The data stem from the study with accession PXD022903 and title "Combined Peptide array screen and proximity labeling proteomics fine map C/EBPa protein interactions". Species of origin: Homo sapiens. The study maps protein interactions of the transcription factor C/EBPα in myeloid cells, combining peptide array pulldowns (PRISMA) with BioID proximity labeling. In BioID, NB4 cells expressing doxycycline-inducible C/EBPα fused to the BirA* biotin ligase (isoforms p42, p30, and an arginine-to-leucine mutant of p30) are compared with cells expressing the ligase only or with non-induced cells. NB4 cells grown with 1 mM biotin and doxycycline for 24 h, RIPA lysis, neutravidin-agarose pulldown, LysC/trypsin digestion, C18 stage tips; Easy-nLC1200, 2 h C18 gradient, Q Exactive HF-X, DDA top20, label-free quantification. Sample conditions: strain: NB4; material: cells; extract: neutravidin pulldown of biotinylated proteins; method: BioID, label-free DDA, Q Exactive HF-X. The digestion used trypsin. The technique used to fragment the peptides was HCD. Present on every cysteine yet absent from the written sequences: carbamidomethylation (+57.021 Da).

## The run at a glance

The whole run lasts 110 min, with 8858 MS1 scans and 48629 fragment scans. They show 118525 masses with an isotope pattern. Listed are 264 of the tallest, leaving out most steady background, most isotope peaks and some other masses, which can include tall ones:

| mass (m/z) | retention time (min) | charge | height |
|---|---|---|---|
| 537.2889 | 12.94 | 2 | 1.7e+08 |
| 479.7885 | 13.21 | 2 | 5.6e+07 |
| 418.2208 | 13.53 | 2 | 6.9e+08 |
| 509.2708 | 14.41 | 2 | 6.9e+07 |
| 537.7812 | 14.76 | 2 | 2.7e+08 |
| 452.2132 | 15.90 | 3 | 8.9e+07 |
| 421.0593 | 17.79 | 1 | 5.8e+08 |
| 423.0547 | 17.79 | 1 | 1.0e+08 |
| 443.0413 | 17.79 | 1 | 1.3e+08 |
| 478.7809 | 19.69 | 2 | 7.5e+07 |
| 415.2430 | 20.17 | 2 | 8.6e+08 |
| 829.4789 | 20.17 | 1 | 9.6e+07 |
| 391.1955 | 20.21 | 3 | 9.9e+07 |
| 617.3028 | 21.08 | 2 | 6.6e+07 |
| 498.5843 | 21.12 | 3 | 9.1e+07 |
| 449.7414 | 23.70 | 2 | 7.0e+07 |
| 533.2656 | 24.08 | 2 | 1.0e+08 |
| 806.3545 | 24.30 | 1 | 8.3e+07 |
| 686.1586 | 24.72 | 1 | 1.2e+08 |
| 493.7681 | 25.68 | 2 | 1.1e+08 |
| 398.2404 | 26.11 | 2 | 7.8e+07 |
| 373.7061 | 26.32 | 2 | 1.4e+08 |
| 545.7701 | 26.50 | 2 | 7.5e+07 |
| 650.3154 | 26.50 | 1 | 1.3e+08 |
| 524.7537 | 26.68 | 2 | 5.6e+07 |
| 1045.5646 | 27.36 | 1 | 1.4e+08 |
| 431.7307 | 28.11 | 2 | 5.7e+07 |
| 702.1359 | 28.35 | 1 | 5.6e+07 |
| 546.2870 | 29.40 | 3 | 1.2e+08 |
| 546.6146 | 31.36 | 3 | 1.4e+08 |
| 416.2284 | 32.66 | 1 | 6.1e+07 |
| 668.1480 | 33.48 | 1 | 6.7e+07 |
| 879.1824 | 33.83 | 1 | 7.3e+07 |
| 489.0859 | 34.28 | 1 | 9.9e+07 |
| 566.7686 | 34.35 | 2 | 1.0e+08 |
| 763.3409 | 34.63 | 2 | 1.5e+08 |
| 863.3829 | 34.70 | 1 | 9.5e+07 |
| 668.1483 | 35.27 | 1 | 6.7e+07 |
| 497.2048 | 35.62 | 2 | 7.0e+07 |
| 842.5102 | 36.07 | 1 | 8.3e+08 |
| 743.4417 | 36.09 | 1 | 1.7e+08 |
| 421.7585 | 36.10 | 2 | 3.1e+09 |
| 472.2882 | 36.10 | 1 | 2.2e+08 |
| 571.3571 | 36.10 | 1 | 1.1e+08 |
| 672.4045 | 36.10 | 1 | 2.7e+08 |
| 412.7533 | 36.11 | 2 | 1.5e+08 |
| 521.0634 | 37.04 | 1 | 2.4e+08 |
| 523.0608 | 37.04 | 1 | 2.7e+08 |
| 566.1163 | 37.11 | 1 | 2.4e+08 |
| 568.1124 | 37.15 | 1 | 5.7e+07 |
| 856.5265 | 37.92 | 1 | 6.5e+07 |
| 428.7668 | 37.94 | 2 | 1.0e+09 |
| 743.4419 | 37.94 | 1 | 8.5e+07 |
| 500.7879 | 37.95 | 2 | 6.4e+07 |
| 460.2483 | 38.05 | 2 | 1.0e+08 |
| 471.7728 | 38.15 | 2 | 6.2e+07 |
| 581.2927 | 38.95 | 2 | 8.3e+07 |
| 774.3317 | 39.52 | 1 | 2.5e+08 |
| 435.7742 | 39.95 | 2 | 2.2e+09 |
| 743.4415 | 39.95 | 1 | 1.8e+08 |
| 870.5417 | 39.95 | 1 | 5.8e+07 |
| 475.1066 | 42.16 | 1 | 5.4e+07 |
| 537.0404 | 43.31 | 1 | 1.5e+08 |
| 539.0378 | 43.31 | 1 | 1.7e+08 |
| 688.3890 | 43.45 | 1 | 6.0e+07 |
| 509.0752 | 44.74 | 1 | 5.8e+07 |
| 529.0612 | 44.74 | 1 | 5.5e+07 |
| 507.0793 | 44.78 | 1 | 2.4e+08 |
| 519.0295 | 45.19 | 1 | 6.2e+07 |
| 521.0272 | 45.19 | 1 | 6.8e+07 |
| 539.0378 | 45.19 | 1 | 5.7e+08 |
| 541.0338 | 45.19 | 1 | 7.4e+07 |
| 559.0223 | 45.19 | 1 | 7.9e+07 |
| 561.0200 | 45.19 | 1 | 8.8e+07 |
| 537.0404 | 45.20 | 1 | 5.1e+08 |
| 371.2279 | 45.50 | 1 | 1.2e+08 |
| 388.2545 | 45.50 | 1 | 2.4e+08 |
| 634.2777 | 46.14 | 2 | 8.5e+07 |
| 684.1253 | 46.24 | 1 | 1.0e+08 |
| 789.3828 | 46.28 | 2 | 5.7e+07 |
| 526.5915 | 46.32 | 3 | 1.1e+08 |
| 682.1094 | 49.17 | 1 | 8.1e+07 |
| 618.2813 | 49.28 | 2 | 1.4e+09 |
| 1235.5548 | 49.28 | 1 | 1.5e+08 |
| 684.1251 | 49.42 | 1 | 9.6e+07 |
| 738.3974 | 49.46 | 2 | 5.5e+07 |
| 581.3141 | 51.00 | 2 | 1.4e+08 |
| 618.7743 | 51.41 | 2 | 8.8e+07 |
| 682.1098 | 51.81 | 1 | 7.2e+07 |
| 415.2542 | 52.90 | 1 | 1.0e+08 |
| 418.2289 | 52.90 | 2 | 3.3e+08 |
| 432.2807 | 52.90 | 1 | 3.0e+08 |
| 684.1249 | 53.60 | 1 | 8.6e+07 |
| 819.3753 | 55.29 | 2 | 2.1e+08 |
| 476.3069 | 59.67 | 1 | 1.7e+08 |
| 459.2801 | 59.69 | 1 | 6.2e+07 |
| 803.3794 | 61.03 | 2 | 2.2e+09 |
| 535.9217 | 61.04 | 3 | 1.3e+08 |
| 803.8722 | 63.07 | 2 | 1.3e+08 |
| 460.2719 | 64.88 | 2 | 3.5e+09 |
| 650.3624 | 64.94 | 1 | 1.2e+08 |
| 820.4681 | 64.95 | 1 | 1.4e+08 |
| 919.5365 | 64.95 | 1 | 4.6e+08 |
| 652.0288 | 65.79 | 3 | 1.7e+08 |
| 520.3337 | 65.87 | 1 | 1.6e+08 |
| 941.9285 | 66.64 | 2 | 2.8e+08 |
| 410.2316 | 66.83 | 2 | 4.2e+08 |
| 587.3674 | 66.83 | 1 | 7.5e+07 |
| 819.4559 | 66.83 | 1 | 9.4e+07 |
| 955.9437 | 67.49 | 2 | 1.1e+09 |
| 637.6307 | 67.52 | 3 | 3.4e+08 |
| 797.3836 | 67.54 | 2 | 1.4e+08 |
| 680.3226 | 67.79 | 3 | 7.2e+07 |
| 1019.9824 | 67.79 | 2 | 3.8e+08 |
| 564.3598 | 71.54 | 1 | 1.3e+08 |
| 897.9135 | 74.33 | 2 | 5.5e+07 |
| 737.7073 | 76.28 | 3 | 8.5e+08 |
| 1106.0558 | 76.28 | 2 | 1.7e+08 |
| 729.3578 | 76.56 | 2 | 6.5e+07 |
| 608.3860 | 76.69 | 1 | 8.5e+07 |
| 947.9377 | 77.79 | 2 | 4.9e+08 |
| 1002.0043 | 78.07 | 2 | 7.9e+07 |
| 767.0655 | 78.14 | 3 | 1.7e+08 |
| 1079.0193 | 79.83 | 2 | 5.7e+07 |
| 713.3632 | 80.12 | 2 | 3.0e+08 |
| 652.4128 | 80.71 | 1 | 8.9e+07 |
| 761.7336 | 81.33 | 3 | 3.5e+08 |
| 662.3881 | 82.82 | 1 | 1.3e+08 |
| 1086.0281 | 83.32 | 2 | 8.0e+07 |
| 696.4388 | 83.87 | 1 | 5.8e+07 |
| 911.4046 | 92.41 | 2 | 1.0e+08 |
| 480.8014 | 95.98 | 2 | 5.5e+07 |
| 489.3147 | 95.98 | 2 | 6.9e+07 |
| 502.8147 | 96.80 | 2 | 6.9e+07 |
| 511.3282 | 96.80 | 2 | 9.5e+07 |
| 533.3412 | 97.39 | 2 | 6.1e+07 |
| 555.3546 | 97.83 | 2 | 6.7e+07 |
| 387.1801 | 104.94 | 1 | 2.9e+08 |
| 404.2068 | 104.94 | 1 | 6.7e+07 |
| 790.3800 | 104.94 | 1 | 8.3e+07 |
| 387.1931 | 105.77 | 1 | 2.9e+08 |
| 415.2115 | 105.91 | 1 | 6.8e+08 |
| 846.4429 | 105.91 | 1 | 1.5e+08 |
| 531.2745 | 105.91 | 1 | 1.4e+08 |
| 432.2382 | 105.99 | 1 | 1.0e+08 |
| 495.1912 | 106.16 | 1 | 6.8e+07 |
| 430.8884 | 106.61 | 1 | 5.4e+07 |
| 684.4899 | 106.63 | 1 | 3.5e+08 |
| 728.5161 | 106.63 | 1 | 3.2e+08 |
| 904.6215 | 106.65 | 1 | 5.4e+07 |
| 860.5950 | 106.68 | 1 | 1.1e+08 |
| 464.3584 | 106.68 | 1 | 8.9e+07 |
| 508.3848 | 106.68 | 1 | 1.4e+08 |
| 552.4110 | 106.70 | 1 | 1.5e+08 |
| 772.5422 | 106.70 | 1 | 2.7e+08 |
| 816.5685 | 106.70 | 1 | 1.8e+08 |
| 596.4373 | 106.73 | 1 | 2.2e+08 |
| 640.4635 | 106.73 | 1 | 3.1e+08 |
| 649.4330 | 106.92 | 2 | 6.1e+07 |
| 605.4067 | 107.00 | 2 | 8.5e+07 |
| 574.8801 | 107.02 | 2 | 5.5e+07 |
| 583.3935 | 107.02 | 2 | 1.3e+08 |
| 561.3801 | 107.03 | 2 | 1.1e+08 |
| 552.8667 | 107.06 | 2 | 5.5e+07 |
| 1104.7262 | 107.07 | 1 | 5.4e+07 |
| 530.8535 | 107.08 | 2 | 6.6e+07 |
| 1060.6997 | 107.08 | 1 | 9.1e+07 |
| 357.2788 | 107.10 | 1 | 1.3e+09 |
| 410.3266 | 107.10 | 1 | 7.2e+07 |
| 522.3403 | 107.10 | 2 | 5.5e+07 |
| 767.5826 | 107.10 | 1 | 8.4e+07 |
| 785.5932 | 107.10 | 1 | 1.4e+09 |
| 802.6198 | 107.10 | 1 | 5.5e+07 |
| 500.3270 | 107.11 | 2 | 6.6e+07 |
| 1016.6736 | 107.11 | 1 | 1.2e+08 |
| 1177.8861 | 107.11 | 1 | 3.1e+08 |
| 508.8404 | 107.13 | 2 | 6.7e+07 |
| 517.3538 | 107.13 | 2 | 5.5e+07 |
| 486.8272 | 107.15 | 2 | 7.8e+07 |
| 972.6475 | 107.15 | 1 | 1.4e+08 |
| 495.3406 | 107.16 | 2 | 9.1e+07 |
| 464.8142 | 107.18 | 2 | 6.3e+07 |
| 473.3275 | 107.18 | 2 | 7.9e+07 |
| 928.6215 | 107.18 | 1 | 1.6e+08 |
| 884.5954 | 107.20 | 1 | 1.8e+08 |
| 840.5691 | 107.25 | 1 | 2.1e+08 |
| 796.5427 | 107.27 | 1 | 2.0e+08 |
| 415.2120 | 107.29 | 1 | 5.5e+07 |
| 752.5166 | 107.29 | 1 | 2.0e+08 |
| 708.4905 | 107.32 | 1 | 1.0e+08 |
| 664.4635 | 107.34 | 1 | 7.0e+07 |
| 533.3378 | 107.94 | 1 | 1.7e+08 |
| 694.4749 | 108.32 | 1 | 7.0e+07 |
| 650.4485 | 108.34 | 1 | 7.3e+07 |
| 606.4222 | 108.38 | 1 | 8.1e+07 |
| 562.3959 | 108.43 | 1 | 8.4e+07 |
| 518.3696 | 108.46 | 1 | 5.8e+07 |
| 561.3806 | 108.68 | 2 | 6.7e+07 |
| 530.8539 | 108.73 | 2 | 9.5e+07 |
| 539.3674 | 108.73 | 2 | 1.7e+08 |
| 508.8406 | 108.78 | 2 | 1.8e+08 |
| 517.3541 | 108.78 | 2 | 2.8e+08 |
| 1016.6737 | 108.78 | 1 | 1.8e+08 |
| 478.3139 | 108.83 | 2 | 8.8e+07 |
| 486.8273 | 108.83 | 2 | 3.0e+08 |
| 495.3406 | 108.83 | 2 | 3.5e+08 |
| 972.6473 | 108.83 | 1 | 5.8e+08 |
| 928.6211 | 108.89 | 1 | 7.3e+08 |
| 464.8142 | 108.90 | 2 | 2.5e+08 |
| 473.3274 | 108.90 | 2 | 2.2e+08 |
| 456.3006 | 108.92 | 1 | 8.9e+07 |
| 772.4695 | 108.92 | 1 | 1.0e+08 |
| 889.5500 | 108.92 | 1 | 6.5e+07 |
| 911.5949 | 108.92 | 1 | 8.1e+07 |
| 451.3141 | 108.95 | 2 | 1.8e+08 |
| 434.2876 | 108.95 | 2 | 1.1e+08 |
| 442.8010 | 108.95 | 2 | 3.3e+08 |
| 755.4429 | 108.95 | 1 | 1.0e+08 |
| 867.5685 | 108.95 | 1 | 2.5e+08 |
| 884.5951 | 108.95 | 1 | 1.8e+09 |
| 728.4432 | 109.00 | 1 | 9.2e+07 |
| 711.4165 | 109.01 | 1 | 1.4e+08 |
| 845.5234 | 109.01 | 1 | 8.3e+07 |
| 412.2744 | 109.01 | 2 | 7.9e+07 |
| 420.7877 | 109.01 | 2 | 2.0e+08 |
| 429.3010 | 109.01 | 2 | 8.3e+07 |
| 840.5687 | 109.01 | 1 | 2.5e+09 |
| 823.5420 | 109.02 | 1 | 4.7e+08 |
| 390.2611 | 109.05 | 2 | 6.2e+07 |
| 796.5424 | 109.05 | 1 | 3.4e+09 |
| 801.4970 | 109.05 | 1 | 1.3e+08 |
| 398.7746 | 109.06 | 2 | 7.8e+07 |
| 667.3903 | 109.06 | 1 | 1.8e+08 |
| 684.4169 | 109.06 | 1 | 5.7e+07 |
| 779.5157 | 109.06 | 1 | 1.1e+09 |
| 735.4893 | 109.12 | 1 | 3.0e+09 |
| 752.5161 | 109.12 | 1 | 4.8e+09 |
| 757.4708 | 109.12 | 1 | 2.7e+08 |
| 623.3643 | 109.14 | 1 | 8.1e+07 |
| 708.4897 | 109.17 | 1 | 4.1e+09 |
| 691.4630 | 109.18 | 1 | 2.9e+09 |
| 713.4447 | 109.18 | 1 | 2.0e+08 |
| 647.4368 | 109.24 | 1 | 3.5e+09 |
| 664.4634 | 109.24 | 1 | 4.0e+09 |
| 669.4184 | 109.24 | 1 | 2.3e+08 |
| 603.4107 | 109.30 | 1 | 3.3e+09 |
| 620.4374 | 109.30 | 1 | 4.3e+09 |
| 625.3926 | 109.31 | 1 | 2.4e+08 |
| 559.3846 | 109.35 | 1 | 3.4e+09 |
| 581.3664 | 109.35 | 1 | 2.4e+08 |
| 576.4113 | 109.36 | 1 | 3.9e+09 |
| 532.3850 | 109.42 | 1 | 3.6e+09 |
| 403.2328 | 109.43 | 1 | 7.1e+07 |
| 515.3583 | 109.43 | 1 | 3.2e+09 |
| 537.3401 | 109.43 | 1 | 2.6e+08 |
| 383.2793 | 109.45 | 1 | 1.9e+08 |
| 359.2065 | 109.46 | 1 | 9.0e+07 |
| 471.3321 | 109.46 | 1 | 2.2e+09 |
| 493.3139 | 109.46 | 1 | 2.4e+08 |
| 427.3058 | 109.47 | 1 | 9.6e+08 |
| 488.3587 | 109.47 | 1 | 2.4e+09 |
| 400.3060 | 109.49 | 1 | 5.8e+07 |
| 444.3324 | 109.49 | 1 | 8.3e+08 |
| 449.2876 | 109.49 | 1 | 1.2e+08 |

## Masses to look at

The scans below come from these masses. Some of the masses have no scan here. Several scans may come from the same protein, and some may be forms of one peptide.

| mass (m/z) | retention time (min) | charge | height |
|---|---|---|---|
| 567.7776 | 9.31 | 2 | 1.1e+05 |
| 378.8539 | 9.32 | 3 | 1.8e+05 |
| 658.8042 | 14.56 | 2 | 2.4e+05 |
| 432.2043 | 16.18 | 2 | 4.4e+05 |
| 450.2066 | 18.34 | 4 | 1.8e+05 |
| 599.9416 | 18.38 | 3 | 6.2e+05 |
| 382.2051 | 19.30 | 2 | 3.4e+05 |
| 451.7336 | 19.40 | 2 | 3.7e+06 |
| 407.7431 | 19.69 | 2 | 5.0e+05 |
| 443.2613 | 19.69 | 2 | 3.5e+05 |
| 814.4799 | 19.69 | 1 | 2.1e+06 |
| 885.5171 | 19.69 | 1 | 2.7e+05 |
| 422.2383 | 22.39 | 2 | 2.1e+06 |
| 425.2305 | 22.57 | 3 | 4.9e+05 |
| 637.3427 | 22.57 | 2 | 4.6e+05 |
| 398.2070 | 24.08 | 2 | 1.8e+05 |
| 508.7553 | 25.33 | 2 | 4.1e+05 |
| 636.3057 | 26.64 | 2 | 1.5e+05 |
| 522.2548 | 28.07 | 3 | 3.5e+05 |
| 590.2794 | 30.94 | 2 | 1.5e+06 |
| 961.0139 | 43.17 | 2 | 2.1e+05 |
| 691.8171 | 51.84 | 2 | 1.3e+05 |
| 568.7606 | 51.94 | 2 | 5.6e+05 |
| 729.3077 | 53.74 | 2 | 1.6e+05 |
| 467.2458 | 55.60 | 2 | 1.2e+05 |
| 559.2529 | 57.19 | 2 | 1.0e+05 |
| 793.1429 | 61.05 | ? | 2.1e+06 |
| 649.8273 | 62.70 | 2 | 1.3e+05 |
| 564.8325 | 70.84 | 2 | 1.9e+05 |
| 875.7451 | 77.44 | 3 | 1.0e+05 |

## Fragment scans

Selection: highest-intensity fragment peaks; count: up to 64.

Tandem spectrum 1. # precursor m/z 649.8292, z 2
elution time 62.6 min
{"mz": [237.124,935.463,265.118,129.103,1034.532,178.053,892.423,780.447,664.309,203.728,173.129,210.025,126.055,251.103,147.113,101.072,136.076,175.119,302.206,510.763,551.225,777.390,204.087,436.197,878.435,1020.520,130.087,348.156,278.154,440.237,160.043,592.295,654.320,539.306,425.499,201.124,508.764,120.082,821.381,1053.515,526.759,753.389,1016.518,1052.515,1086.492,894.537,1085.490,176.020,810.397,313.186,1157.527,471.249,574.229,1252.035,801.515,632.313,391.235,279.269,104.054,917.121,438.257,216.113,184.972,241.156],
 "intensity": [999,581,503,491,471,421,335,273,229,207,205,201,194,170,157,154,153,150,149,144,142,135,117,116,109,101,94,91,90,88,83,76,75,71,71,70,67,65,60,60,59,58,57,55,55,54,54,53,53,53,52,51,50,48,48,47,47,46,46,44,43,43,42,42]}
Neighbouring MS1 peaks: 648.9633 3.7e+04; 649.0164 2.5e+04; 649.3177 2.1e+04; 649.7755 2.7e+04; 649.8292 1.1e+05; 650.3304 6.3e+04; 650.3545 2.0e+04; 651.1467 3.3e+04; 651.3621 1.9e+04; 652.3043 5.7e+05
Call: TYVGTLLDCTR
Confidence in the match: 0.90
Source protein: Zinc finger protein 609 (ZNF609, O15014)
Identified fragments: Imm-Y 136.076, y1 175.119, a2 237.124, b2 265.118, y3 436.197, y9-H2O++ 508.764, y4 551.225, y5 664.309, y6 777.390, y7 878.435, y8 935.463, y9-H2O 1016.518, y9 1034.532

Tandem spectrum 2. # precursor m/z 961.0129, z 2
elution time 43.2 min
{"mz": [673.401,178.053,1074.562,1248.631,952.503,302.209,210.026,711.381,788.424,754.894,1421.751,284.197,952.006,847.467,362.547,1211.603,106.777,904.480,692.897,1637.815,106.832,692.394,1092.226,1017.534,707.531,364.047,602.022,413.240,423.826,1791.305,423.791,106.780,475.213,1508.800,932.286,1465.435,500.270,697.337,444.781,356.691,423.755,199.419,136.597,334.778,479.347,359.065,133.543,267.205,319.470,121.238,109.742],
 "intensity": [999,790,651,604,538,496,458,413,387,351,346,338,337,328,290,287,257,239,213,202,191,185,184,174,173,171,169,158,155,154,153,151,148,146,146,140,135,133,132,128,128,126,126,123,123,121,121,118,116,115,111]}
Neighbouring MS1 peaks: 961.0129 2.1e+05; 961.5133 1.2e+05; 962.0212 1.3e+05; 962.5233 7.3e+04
Call: none found

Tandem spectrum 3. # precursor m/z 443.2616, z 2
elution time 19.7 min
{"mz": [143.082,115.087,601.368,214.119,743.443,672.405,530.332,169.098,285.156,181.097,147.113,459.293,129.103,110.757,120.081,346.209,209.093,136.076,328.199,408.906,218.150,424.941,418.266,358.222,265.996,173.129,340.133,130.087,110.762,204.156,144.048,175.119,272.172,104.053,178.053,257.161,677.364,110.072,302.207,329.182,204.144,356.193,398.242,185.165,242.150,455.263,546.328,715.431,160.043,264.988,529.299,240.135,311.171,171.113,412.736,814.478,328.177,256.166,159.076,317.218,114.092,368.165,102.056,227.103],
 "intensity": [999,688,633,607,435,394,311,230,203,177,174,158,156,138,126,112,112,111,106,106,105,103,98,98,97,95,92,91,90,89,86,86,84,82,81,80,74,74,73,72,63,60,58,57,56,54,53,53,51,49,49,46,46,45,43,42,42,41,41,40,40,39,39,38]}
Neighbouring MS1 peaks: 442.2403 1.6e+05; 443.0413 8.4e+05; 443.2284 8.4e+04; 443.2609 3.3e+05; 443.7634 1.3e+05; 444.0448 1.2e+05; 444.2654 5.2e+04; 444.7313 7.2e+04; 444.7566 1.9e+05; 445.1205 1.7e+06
Call: AAAAAALQAK
Confidence in the match: 0.99
Source protein: Large ribosomal subunit protein uL4 (RPL4, P36578)
Identified fragments: a2 115.087, y1-H2O 129.103, y1-NH3 130.087, b2 143.082, y1 147.113, b3 214.119, y2 218.150, internal LQ 242.150, internal AAL 256.166, a4 257.161, b4 285.156, y3-H2O 328.199, y3-NH3 329.182, y3 346.209, b5 356.193, y4 459.293, y5 530.332, y6 601.368, y7 672.405, y8 743.443, y9 814.478

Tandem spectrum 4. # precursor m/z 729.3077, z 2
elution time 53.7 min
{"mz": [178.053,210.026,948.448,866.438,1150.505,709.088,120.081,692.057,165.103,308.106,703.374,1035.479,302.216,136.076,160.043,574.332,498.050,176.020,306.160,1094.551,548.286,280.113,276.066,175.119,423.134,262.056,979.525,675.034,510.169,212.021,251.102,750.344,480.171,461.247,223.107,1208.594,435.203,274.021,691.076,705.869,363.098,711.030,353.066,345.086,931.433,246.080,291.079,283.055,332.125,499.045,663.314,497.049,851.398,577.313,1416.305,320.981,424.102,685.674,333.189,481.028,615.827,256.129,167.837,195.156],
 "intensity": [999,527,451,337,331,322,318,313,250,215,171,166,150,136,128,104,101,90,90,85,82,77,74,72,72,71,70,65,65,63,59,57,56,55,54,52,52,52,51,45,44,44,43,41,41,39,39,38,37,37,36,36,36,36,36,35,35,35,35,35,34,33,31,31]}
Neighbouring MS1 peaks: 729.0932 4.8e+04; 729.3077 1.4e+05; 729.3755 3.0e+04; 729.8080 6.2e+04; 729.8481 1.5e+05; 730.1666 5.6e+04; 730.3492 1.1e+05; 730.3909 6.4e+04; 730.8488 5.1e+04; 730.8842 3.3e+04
Call: FCDSPTSDLEMR
Confidence in the match: 0.99
Source protein: Zinc finger protein 609 (ZNF609, O15014)
Identified fragments: Imm-F 120.081, y1 175.119, a2 280.113, y2 306.160, b2 308.106, internal CDS-H2O 345.086, internal CDS 363.098, b3 423.134, y3 435.203, b4 510.169, y4 548.286, y5 663.314, y6 750.344, y7 851.398, y8 948.448, y9 1035.479, y10 1150.505
Probably mixed in: YSNDLYELQASR (2+), giving b2 251.102, y3 333.189, y4 461.247, b4 480.171, y5 574.332, y6 703.374, y7 866.438, y8 979.525, y9 1094.551, y10 1208.594

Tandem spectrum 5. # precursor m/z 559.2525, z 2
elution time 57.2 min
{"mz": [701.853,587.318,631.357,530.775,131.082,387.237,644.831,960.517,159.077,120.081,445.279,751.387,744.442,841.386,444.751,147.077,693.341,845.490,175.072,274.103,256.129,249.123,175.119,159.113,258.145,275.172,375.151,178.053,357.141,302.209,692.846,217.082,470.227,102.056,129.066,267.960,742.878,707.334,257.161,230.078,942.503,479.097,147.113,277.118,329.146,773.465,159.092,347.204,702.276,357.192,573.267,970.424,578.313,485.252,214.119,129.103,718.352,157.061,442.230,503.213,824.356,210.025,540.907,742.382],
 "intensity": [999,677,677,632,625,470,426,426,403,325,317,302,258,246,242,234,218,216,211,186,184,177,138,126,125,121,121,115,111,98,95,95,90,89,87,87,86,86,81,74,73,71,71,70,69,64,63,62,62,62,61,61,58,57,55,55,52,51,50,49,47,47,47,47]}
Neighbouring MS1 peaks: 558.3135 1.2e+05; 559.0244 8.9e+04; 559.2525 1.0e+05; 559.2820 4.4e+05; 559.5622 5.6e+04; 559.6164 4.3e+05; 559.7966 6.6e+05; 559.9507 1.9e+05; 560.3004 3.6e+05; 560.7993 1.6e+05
Call: FENEEFFR
Confidence in the match: 0.90
Source protein: Core-binding factor subunit beta (CBFB, Q13951)
Identified fragments: Imm-E 102.056, Imm-F 120.081, y1 175.119, a2 249.123, b2 277.118, y6-NH3 824.356, y6 841.386, y7 970.424
Probably mixed in: SADTLWGIQK (2+), giving y1 147.113, b2 159.077, b3 274.103, y2 275.172, b4 375.151, y4 445.279, y5 631.357, y6 744.442, y7 845.490, y8 960.517

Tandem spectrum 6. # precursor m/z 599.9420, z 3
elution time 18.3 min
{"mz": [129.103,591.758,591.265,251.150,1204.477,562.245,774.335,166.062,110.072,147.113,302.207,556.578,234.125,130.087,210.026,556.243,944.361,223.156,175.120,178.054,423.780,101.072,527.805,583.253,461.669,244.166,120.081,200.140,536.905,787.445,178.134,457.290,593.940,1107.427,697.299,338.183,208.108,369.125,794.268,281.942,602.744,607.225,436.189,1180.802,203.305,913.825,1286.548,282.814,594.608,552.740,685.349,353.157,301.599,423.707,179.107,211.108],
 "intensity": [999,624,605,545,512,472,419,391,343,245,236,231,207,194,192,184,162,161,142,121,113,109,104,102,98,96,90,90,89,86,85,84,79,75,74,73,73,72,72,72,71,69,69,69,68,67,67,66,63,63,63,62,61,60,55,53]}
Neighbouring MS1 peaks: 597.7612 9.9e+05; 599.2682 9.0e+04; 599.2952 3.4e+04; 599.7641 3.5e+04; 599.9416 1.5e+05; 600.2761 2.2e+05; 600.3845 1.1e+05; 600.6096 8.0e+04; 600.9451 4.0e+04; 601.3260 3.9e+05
Call: IHSGAKPYSCNFCEK
Confidence in the match: 0.99
Source protein: Zinc finger protein 384 (ZNF384, Q8TF68)
Identified fragments: Imm-H 110.072, Imm-F 120.081, y1-H2O 129.103, y1-NH3 130.087, y1 147.113, a2 223.156, b2 251.150, b3 338.183, internal HSGA 353.157, y3 436.189, y14+++ 562.245, y4 583.253, precursor-H2O+++ 593.940, y9++ 602.744, y5 697.299, y13++ 774.335, y7 944.361, y8 1107.427, y9 1204.477

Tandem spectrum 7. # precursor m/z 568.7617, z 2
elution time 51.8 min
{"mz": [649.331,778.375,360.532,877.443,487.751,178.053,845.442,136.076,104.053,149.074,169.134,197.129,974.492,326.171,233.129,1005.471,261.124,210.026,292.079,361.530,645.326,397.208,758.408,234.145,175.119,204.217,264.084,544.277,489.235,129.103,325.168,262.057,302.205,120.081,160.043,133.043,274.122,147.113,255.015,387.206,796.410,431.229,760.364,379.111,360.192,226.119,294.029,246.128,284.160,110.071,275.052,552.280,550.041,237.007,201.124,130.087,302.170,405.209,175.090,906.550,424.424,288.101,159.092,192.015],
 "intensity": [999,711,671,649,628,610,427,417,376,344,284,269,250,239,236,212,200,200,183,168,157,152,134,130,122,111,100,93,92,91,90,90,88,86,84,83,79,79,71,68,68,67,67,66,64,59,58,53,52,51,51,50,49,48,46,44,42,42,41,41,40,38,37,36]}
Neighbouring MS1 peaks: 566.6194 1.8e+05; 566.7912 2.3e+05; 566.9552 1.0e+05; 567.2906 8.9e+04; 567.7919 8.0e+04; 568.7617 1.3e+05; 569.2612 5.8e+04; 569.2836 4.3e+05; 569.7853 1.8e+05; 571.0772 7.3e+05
Call: MCSLTFYSK
Confidence in the match: 0.99
Source protein: Zinc finger protein 384 (ZNF384, Q8TF68)
Identified fragments: Imm-M 104.053, Imm-F 120.081, y1-H2O 129.103, y1-NH3 130.087, Imm-C(cam) 133.043, Imm-Y 136.076, y1 147.113, y2 234.145, a2 264.084, internal SLT-H2O 284.160, b2 292.079, internal SLT 302.170, b3 379.111, y3 397.208, y4 544.277, y5 645.326, y6 758.408, y7 845.442, y8 1005.471

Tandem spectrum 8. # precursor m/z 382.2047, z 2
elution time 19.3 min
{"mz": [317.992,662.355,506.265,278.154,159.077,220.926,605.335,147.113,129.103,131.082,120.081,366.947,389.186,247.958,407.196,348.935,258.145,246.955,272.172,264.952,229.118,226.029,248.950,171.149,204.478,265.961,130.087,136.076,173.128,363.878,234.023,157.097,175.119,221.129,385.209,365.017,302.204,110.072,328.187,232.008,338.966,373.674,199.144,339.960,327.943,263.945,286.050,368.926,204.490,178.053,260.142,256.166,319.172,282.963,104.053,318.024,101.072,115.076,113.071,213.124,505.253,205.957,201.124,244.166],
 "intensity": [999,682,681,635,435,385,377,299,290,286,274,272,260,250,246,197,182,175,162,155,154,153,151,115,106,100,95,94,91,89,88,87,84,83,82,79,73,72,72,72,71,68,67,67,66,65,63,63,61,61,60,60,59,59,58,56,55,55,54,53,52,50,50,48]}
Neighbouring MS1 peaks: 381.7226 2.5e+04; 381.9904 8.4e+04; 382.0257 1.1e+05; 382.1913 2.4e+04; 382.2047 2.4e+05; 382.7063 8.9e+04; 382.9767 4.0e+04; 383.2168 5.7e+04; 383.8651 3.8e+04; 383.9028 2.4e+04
Call: TGVVEMK
Confidence in the match: 0.99
Source protein: Nuclear factor interleukin-3-regulated protein (NFIL3, Q16649)
Identified fragments: Imm-M 104.053, y1-H2O 129.103, y1-NH3 130.087, a2 131.082, y1 147.113, b2 159.077, internal GVV 256.166, b3 258.145, y2-H2O 260.142, y2 278.154, internal VVE 328.187, internal GVVE 385.209, y3-H2O 389.186, y3 407.196, y4 506.265, y5 605.335, y6 662.355

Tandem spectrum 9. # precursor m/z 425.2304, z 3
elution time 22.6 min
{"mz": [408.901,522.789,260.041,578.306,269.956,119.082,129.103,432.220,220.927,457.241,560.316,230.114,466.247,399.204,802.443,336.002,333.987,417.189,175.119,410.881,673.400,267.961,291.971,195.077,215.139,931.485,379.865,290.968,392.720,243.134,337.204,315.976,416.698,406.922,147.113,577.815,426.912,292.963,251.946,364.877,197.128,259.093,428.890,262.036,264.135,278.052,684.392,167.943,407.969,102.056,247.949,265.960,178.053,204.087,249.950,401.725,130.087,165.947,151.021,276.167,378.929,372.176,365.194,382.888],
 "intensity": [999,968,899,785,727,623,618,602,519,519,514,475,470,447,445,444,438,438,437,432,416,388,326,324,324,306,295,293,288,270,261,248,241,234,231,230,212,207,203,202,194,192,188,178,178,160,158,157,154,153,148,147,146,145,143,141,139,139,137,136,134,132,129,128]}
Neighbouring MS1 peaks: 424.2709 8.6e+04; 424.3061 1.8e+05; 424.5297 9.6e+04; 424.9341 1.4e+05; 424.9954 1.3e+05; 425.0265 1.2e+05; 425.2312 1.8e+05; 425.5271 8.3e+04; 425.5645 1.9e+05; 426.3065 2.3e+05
Call: TQIEELKQER
Confidence in the match: 0.99
Source protein: Jun dimerization protein 2 (JDP2, Q8WYK2)
Identified fragments: Imm-E 102.056, y1 175.119, b2 230.114, y5++ 337.204, internal IEE 372.176, y6-H2O++ 392.720, y6++ 401.725, y3 432.220, y7-H2O++ 457.241, y7++ 466.247, y8++ 522.789, y4 560.316, y9-H2O++ 577.815, y9-NH3++ 578.306, y5 673.400, y6 802.443, y7 931.485

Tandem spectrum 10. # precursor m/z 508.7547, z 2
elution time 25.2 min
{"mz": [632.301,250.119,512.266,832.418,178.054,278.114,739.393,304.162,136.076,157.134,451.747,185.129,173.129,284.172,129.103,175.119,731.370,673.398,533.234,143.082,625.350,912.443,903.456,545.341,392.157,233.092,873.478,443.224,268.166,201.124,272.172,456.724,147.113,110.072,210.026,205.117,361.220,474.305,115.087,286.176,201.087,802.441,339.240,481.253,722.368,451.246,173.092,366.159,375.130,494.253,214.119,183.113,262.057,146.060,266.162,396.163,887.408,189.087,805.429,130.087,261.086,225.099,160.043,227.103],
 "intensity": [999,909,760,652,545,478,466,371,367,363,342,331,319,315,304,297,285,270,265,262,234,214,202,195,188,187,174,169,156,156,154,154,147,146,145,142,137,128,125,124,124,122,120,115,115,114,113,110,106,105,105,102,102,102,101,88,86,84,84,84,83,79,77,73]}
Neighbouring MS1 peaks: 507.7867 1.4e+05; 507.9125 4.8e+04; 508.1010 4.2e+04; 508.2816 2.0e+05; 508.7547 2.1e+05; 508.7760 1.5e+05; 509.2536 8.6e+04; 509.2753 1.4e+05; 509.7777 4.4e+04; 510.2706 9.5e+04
Call: NYNLPMHK
Confidence in the match: 0.99
Source protein: Large ribosomal subunit protein uL4 (RPL4, P36578)
Identified fragments: Imm-H 110.072, y1-H2O 129.103, y1-NH3 130.087, Imm-Y 136.076, y1 147.113, a2 250.119, b2-NH3 261.086, y2-H2O 266.162, b2 278.114, y2 284.172, internal PMH 366.159, b3-NH3 375.130, b3 392.157, y4-H2O 494.253, y4 512.266, y5 625.350, y6-NH3 722.368, y6 739.393

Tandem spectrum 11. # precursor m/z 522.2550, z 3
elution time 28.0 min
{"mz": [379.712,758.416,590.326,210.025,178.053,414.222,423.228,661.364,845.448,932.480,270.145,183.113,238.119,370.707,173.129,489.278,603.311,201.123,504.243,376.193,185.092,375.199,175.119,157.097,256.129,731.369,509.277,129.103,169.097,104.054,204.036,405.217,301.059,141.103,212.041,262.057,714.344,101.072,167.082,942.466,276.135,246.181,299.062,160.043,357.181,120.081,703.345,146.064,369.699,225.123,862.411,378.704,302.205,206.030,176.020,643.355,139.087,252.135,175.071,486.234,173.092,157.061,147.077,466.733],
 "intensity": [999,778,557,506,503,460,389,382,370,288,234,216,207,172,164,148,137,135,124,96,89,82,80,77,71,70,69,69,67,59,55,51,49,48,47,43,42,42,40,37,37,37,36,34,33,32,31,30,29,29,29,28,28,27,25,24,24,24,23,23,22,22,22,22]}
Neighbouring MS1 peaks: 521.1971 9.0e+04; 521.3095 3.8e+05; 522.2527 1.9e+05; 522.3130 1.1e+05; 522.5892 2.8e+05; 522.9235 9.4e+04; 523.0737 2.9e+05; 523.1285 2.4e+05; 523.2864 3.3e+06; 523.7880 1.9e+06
Call: VKESMQMQVEAER
Confidence in the match: 0.90
Source protein: Stomatin-like protein 2, mitochondrial (STOML2, Q9UJZ1)
Identified fragments: Imm-Q 101.072, Imm-M 104.054, y1 175.119, y3 375.199, y4-H2O 486.234, y4 504.243, y5 603.311, b6 703.345, y6-NH3 714.344, y6 731.369, y7 862.411

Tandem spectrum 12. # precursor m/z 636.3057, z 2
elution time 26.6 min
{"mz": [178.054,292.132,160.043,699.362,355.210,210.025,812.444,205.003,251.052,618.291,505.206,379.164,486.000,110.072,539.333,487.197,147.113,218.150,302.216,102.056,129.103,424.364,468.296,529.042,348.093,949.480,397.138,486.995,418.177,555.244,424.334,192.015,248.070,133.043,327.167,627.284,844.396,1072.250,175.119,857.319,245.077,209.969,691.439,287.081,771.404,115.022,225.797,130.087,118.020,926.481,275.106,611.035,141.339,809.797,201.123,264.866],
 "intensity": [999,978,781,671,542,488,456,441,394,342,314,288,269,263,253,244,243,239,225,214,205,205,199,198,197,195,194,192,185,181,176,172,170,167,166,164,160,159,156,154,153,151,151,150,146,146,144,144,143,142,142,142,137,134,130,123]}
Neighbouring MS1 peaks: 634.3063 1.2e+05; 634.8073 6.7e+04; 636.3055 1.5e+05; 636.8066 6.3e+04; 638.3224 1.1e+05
Call: EDTNLCAIHAK
Confidence in the match: 0.99
Source protein: Histone H3.1 (H3C1, P68431) (or a close relative)
Identified fragments: a1 102.056, Imm-H 110.072, y1-H2O 129.103, y1-NH3 130.087, Imm-C(cam) 133.043, y1 147.113, y2-NH3 201.123, y2 218.150, b2 245.077, y3 355.210, y4 468.296, y5 539.333, b5-H2O 555.244, y6 699.362, y7 812.444, y8 926.481

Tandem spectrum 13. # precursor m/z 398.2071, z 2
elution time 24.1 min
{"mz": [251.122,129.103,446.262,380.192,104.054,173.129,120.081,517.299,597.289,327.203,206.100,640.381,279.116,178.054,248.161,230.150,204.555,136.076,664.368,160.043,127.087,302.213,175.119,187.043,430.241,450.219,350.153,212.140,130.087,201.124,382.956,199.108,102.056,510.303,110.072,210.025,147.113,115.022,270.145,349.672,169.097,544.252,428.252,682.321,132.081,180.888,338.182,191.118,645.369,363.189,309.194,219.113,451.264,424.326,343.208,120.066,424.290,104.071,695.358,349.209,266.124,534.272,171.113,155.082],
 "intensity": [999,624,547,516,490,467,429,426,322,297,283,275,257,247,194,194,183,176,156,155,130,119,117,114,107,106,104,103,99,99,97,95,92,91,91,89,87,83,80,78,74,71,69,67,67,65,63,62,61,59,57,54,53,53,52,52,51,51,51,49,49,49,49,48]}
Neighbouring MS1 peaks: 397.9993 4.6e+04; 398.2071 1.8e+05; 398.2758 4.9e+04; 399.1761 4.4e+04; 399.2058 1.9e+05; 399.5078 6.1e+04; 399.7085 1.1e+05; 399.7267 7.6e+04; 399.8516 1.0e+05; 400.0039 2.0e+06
Call: MFAPTKT
Confidence in the match: 0.99
Source protein: Large ribosomal subunit protein uL4 (RPL4, P36578)
Identified fragments: y1-H2O 102.056, Imm-M 104.054, y1 120.066, Imm-F 120.081, y2-H2O 230.150, y2 248.161, a2 251.122, internal APT 270.145, b2 279.116, internal PTK-H2O 309.194, internal PTK 327.203, y3 349.209, b3 350.153, y4-H2O 428.252, y4 446.262, y5 517.299, y6 664.368

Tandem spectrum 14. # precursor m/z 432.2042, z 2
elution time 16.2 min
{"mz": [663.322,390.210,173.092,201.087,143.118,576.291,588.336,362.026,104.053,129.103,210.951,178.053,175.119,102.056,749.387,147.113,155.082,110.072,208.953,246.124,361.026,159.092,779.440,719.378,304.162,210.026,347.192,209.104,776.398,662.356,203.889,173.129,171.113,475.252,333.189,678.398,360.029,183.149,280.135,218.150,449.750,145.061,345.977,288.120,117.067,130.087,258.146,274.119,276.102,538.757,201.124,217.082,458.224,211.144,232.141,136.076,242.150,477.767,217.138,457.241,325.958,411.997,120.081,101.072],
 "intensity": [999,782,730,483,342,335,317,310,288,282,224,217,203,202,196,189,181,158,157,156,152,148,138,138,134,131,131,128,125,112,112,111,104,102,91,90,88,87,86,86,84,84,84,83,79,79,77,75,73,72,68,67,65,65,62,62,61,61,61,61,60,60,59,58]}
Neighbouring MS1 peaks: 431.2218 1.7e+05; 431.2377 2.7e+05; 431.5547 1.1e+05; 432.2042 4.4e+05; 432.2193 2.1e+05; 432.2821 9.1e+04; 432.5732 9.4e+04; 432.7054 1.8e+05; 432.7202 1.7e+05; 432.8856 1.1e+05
Call: AESWGTGR
Confidence in the match: 0.99
Source protein: Large ribosomal subunit protein uL4 (RPL4, P36578)
Identified fragments: Imm-E 102.056, Imm-W 159.092, a2 173.092, y1 175.119, b2 201.087, y2 232.141, y5-NH3++ 280.135, b3 288.120, y3 333.189, y4 390.210, y5 576.291, y6 663.322

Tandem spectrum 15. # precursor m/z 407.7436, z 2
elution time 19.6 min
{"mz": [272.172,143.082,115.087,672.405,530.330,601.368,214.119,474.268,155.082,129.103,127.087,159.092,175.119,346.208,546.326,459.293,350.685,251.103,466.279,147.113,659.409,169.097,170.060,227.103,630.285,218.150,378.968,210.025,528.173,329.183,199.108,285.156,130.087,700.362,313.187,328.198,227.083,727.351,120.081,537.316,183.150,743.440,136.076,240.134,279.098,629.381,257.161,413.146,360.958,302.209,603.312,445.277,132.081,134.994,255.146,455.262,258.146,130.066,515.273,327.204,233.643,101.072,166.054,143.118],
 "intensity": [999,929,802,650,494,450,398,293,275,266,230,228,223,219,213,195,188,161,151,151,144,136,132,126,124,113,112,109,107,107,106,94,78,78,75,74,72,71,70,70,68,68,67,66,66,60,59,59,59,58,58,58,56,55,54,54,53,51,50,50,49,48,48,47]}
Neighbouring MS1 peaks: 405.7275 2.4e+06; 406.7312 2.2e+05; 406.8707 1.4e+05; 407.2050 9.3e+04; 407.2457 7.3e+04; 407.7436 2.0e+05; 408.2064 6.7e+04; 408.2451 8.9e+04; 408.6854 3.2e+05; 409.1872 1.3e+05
Against scan 3, this peptide measures about 71.04 Da lighter. The two peak together, so the shorter may have broken off the longer in the ion source. The peaks in common include that scan's y1, y2, y3, y4, y5, y6, y7 and y8.
Call: AAAAALQAK
Confidence in the match: 0.99
Source protein: Large ribosomal subunit protein uL4 (RPL4, P36578)
Identified fragments: Imm-Q 101.072, a2 115.087, y1-H2O 129.103, y1-NH3 130.087, b2 143.082, y1 147.113, b3 214.119, y2 218.150, a4 257.161, b4 285.156, internal ALQ 313.187, internal AAAL 327.204, y3-H2O 328.198, y3-NH3 329.183, y3 346.208, y4 459.293, y5 530.330, y6 601.368, y7 672.405, y8 743.440

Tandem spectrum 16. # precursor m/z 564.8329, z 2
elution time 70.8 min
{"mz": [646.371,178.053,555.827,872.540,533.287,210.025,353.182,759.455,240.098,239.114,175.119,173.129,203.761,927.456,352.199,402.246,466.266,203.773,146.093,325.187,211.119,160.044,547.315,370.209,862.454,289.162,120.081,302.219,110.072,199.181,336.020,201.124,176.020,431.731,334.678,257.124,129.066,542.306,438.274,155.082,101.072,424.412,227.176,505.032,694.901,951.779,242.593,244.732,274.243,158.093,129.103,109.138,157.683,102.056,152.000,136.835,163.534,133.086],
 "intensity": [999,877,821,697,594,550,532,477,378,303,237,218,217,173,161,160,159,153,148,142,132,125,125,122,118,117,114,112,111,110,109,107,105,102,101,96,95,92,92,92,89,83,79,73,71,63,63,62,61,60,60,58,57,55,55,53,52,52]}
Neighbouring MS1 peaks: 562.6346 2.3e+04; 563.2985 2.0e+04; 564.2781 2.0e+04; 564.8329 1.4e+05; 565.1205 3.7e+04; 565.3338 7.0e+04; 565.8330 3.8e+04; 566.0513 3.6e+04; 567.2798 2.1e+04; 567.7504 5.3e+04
Call: QQLILMLNR
Confidence in the match: 0.99
Source protein: Jun dimerization protein 2 (JDP2, Q8WYK2)
Identified fragments: a1 101.072, y1-NH3 158.093, y1 175.119, internal LI-CO 199.181, internal LI 227.176, b2-H2O 239.114, b2-NH3 240.098, b2 257.124, y2 289.162, b3-H2O 352.199, b3-NH3 353.182, b3 370.209, y3 402.246, b4-NH3 466.266, y4 533.287, precursor-H2O++ 555.827, y5 646.371, y6 759.455, y7 872.540

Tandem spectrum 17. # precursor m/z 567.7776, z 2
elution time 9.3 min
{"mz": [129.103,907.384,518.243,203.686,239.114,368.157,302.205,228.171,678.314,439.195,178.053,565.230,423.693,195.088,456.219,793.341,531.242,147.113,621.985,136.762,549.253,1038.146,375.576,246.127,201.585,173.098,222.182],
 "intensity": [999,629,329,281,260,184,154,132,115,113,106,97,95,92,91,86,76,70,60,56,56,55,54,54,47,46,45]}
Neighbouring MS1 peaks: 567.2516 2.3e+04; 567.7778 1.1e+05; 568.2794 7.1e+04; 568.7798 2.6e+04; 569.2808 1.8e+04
Call: VKNDICEEK
Confidence in the match: 0.99
Source protein: Zinc finger protein 609 (ZNF609, O15014)
Identified fragments: y1-H2O 129.103, y1 147.113, b2 228.171, y8++ 518.243, y4 565.230, y5 678.314, y6 793.341, y7 907.384

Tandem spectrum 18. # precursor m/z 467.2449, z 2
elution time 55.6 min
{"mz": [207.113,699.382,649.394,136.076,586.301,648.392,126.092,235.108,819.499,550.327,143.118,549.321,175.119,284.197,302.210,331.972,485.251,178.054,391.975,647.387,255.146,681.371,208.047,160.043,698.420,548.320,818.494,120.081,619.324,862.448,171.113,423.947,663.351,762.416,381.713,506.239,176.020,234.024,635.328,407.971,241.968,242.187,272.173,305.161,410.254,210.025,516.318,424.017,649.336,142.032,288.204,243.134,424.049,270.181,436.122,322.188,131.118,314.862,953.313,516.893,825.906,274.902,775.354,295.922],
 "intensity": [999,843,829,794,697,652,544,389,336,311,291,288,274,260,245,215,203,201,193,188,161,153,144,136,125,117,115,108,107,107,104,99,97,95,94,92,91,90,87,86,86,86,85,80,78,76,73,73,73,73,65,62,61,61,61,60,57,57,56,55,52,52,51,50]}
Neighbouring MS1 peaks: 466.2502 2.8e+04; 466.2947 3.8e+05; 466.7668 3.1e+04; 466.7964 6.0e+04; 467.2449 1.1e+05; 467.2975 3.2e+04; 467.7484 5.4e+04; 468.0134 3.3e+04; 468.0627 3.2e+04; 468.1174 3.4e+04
Call: AYLTYFR
Confidence in the match: 0.99
Source protein: Protein-L-isoaspartate O-methyltransferase domain-containing protein 1 (PCMTD1, Q96MG8)
Identified fragments: Imm-F 120.081, Imm-Y 136.076, y1 175.119, a2 207.113, b2 235.108, y2-NH3 305.161, y2 322.188, y3 485.251, y4 586.301, y5-H2O 681.371, y5 699.382, y6 862.448

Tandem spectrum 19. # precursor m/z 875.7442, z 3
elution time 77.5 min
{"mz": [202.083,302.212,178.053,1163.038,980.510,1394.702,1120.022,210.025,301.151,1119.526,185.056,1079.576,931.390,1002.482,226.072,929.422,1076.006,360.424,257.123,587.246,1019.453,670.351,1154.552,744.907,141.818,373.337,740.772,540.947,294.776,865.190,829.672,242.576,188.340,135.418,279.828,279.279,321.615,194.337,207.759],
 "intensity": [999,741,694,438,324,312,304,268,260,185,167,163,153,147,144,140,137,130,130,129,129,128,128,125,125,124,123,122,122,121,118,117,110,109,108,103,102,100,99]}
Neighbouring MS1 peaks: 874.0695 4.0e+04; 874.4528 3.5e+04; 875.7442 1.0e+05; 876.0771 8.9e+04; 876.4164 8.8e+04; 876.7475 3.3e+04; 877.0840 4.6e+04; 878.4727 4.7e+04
Call: SNVSSFVDEHEPSMVSSSCISVIK
Confidence in the match: 0.90
Source protein: Nuclear factor interleukin-3-regulated protein (NFIL3, Q16649)
Identified fragments: b2-NH3 185.056, b2 202.083, b3 301.151, y9 980.510, y18++ 1002.482, y19++ 1076.006, y10 1079.576, y20++ 1119.526, y20++ iso1 1120.022, y21++ 1163.038, y13 1394.702

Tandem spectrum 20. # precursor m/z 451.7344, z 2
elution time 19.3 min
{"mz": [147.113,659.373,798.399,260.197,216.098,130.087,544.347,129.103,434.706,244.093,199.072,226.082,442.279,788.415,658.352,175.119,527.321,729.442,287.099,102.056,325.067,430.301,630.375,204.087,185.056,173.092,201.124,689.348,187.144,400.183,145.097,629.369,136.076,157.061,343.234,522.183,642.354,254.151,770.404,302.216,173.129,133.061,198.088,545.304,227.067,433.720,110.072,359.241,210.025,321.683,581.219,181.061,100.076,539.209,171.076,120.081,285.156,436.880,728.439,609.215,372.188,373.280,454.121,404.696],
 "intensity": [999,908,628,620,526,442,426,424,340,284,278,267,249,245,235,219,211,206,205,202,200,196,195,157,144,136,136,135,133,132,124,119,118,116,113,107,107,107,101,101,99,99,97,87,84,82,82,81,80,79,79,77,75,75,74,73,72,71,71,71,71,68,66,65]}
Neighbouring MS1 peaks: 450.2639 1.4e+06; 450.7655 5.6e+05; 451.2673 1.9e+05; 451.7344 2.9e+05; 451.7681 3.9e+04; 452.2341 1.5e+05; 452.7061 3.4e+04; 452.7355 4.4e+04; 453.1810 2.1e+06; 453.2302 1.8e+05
Call: NEDNGIIK
Confidence in the match: 0.99
Source protein: Large ribosomal subunit protein uL4 (RPL4, P36578)
Identified fragments: Imm-E 102.056, y1-H2O 129.103, y1-NH3 130.087, y1 147.113, a2 216.098, b2-H2O 226.082, b2-NH3 227.067, b2 244.093, y2 260.197, internal NGI 285.156, internal DNG 287.099, y3 373.280, internal DNGI 400.183, y4 430.301, y5-NH3 527.321, y5 544.347, y6 659.373, y7-H2O 770.404, y7 788.415

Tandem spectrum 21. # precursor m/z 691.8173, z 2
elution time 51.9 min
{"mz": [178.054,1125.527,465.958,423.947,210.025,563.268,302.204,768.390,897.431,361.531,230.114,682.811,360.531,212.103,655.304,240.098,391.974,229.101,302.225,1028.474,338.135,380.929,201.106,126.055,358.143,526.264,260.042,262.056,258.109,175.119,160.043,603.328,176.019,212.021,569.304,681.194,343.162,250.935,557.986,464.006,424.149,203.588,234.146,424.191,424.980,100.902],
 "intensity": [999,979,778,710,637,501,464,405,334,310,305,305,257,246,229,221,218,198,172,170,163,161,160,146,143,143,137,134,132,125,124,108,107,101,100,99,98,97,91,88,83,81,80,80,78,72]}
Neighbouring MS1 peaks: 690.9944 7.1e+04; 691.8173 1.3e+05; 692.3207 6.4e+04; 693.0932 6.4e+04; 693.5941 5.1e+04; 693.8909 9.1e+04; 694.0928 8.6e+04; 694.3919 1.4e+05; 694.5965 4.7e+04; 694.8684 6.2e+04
Call: QEPMELESYTR
Confidence in the match: 0.99
Source protein: Nuclear factor interleukin-3-regulated protein (NFIL3, Q16649)
Identified fragments: y1 175.119, a2 230.114, b2-H2O 240.098, b2 258.109, b3-NH3 338.135, internal EPM 358.143, y4 526.264, y9++ 563.268, y5 655.304, precursor-H2O++ 682.811, y6 768.390, y7 897.431, y8 1028.474, y9 1125.527

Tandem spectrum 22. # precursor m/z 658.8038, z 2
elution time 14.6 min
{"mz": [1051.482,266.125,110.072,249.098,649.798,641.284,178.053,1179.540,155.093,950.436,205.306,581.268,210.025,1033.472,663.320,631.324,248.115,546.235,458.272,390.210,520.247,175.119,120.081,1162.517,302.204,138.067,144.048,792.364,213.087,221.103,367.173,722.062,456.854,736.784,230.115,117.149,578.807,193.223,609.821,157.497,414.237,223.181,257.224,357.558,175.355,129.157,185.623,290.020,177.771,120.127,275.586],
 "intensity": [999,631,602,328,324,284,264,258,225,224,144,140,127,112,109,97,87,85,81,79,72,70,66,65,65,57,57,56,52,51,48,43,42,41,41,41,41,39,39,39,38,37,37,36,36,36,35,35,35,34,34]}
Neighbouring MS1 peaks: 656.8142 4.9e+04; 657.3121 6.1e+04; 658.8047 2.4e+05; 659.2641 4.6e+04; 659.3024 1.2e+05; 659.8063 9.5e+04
Against scan 14, the neutral mass is about 453.20 Da heavier. Shared peaks include that scan's y1, y4 and y6.
Call: HQTSAESWGTGR
Confidence in the match: 0.99
Source protein: Large ribosomal subunit protein uL4 (RPL4, P36578)
Identified fragments: Imm-H 110.072, y1 175.119, internal QT 230.115, b2-H2O 248.115, b2-NH3 249.098, b2 266.125, b3 367.173, y4 390.210, y11-H2O++ 581.268, precursor-H2O++ 649.798, y6 663.320, y7 792.364, y9 950.436, y10-H2O 1033.472, y10 1051.482, y11-NH3 1162.517, y11 1179.540

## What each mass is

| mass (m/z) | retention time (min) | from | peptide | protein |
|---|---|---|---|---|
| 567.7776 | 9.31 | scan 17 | VKNDICEEK | ZNF609 |
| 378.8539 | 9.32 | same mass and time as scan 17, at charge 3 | VKNDICEEK | ZNF609 |
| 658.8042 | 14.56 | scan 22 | HQTSAESWGTGR | RPL4 |
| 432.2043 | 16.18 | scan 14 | AESWGTGR | RPL4 |
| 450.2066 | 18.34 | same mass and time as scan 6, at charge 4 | IHSGAKPYSCNFCEK | ZNF384 |
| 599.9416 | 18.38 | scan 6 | IHSGAKPYSCNFCEK | ZNF384 |
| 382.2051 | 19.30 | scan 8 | TGVVEMK | NFIL3 |
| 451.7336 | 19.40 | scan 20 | NEDNGIIK | RPL4 |
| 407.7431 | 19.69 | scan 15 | AAAAALQAK | RPL4 |
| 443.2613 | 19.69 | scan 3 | AAAAAALQAK | RPL4 |
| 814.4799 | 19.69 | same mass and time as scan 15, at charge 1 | AAAAALQAK | RPL4 |
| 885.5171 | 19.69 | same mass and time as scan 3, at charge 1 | AAAAAALQAK | RPL4 |
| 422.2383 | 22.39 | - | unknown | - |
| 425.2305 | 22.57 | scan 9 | TQIEELKQER | JDP2 |
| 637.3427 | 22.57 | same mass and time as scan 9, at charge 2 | TQIEELKQER | JDP2 |
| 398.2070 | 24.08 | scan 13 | MFAPTKT | RPL4 |
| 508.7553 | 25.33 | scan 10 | NYNLPMHK | RPL4 |
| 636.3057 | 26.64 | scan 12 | EDTNLCAIHAK | H3C1 (or a close relative) |
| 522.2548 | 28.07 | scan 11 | VKESMQMQVEAER | STOML2 |
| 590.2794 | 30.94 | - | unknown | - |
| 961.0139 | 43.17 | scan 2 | unknown | - |
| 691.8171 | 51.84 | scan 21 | QEPMELESYTR | NFIL3 |
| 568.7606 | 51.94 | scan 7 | MCSLTFYSK | ZNF384 |
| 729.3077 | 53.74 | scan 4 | FCDSPTSDLEMR | ZNF609 |
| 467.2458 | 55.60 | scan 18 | AYLTYFR | PCMTD1 |
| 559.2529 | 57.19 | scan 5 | FENEEFFR | CBFB |
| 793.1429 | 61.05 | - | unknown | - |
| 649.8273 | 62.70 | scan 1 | TYVGTLLDCTR | ZNF609 |
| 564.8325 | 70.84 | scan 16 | QQLILMLNR | JDP2 |
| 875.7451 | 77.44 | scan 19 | SNVSSFVDEHEPSMVSSSCISVIK | NFIL3 |

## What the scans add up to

- Scans 1, 4 and 17: 3 peptides of Zinc finger protein 609 (ZNF609, O15014). These scans cover residues 337-347, 355-366 and 939-947 of its 1411 residues.
- Scans 3, 10, 13, 14, 15, 20 and 22: 7 peptides of Large ribosomal subunit protein uL4 (RPL4, P36578). These scans cover residues 60-71, 101-107, 212-219, 276-283 and 355-364 of its 427 residues.
- Scans 6 and 7: 2 peptides of Zinc finger protein 384 (ZNF384, Q8TF68). These scans cover residues 232-240 and 277-291 of its 577 residues.
- Scans 8, 19 and 21: 3 peptides of Nuclear factor interleukin-3-regulated protein (NFIL3, Q16649). These scans cover residues 157-180, 220-230 and 413-419 of its 462 residues.
- Scans 9 and 16: 2 peptides of Jun dimerization protein 2 (JDP2, Q8WYK2). These scans cover residues 116-134 of its 163 residues.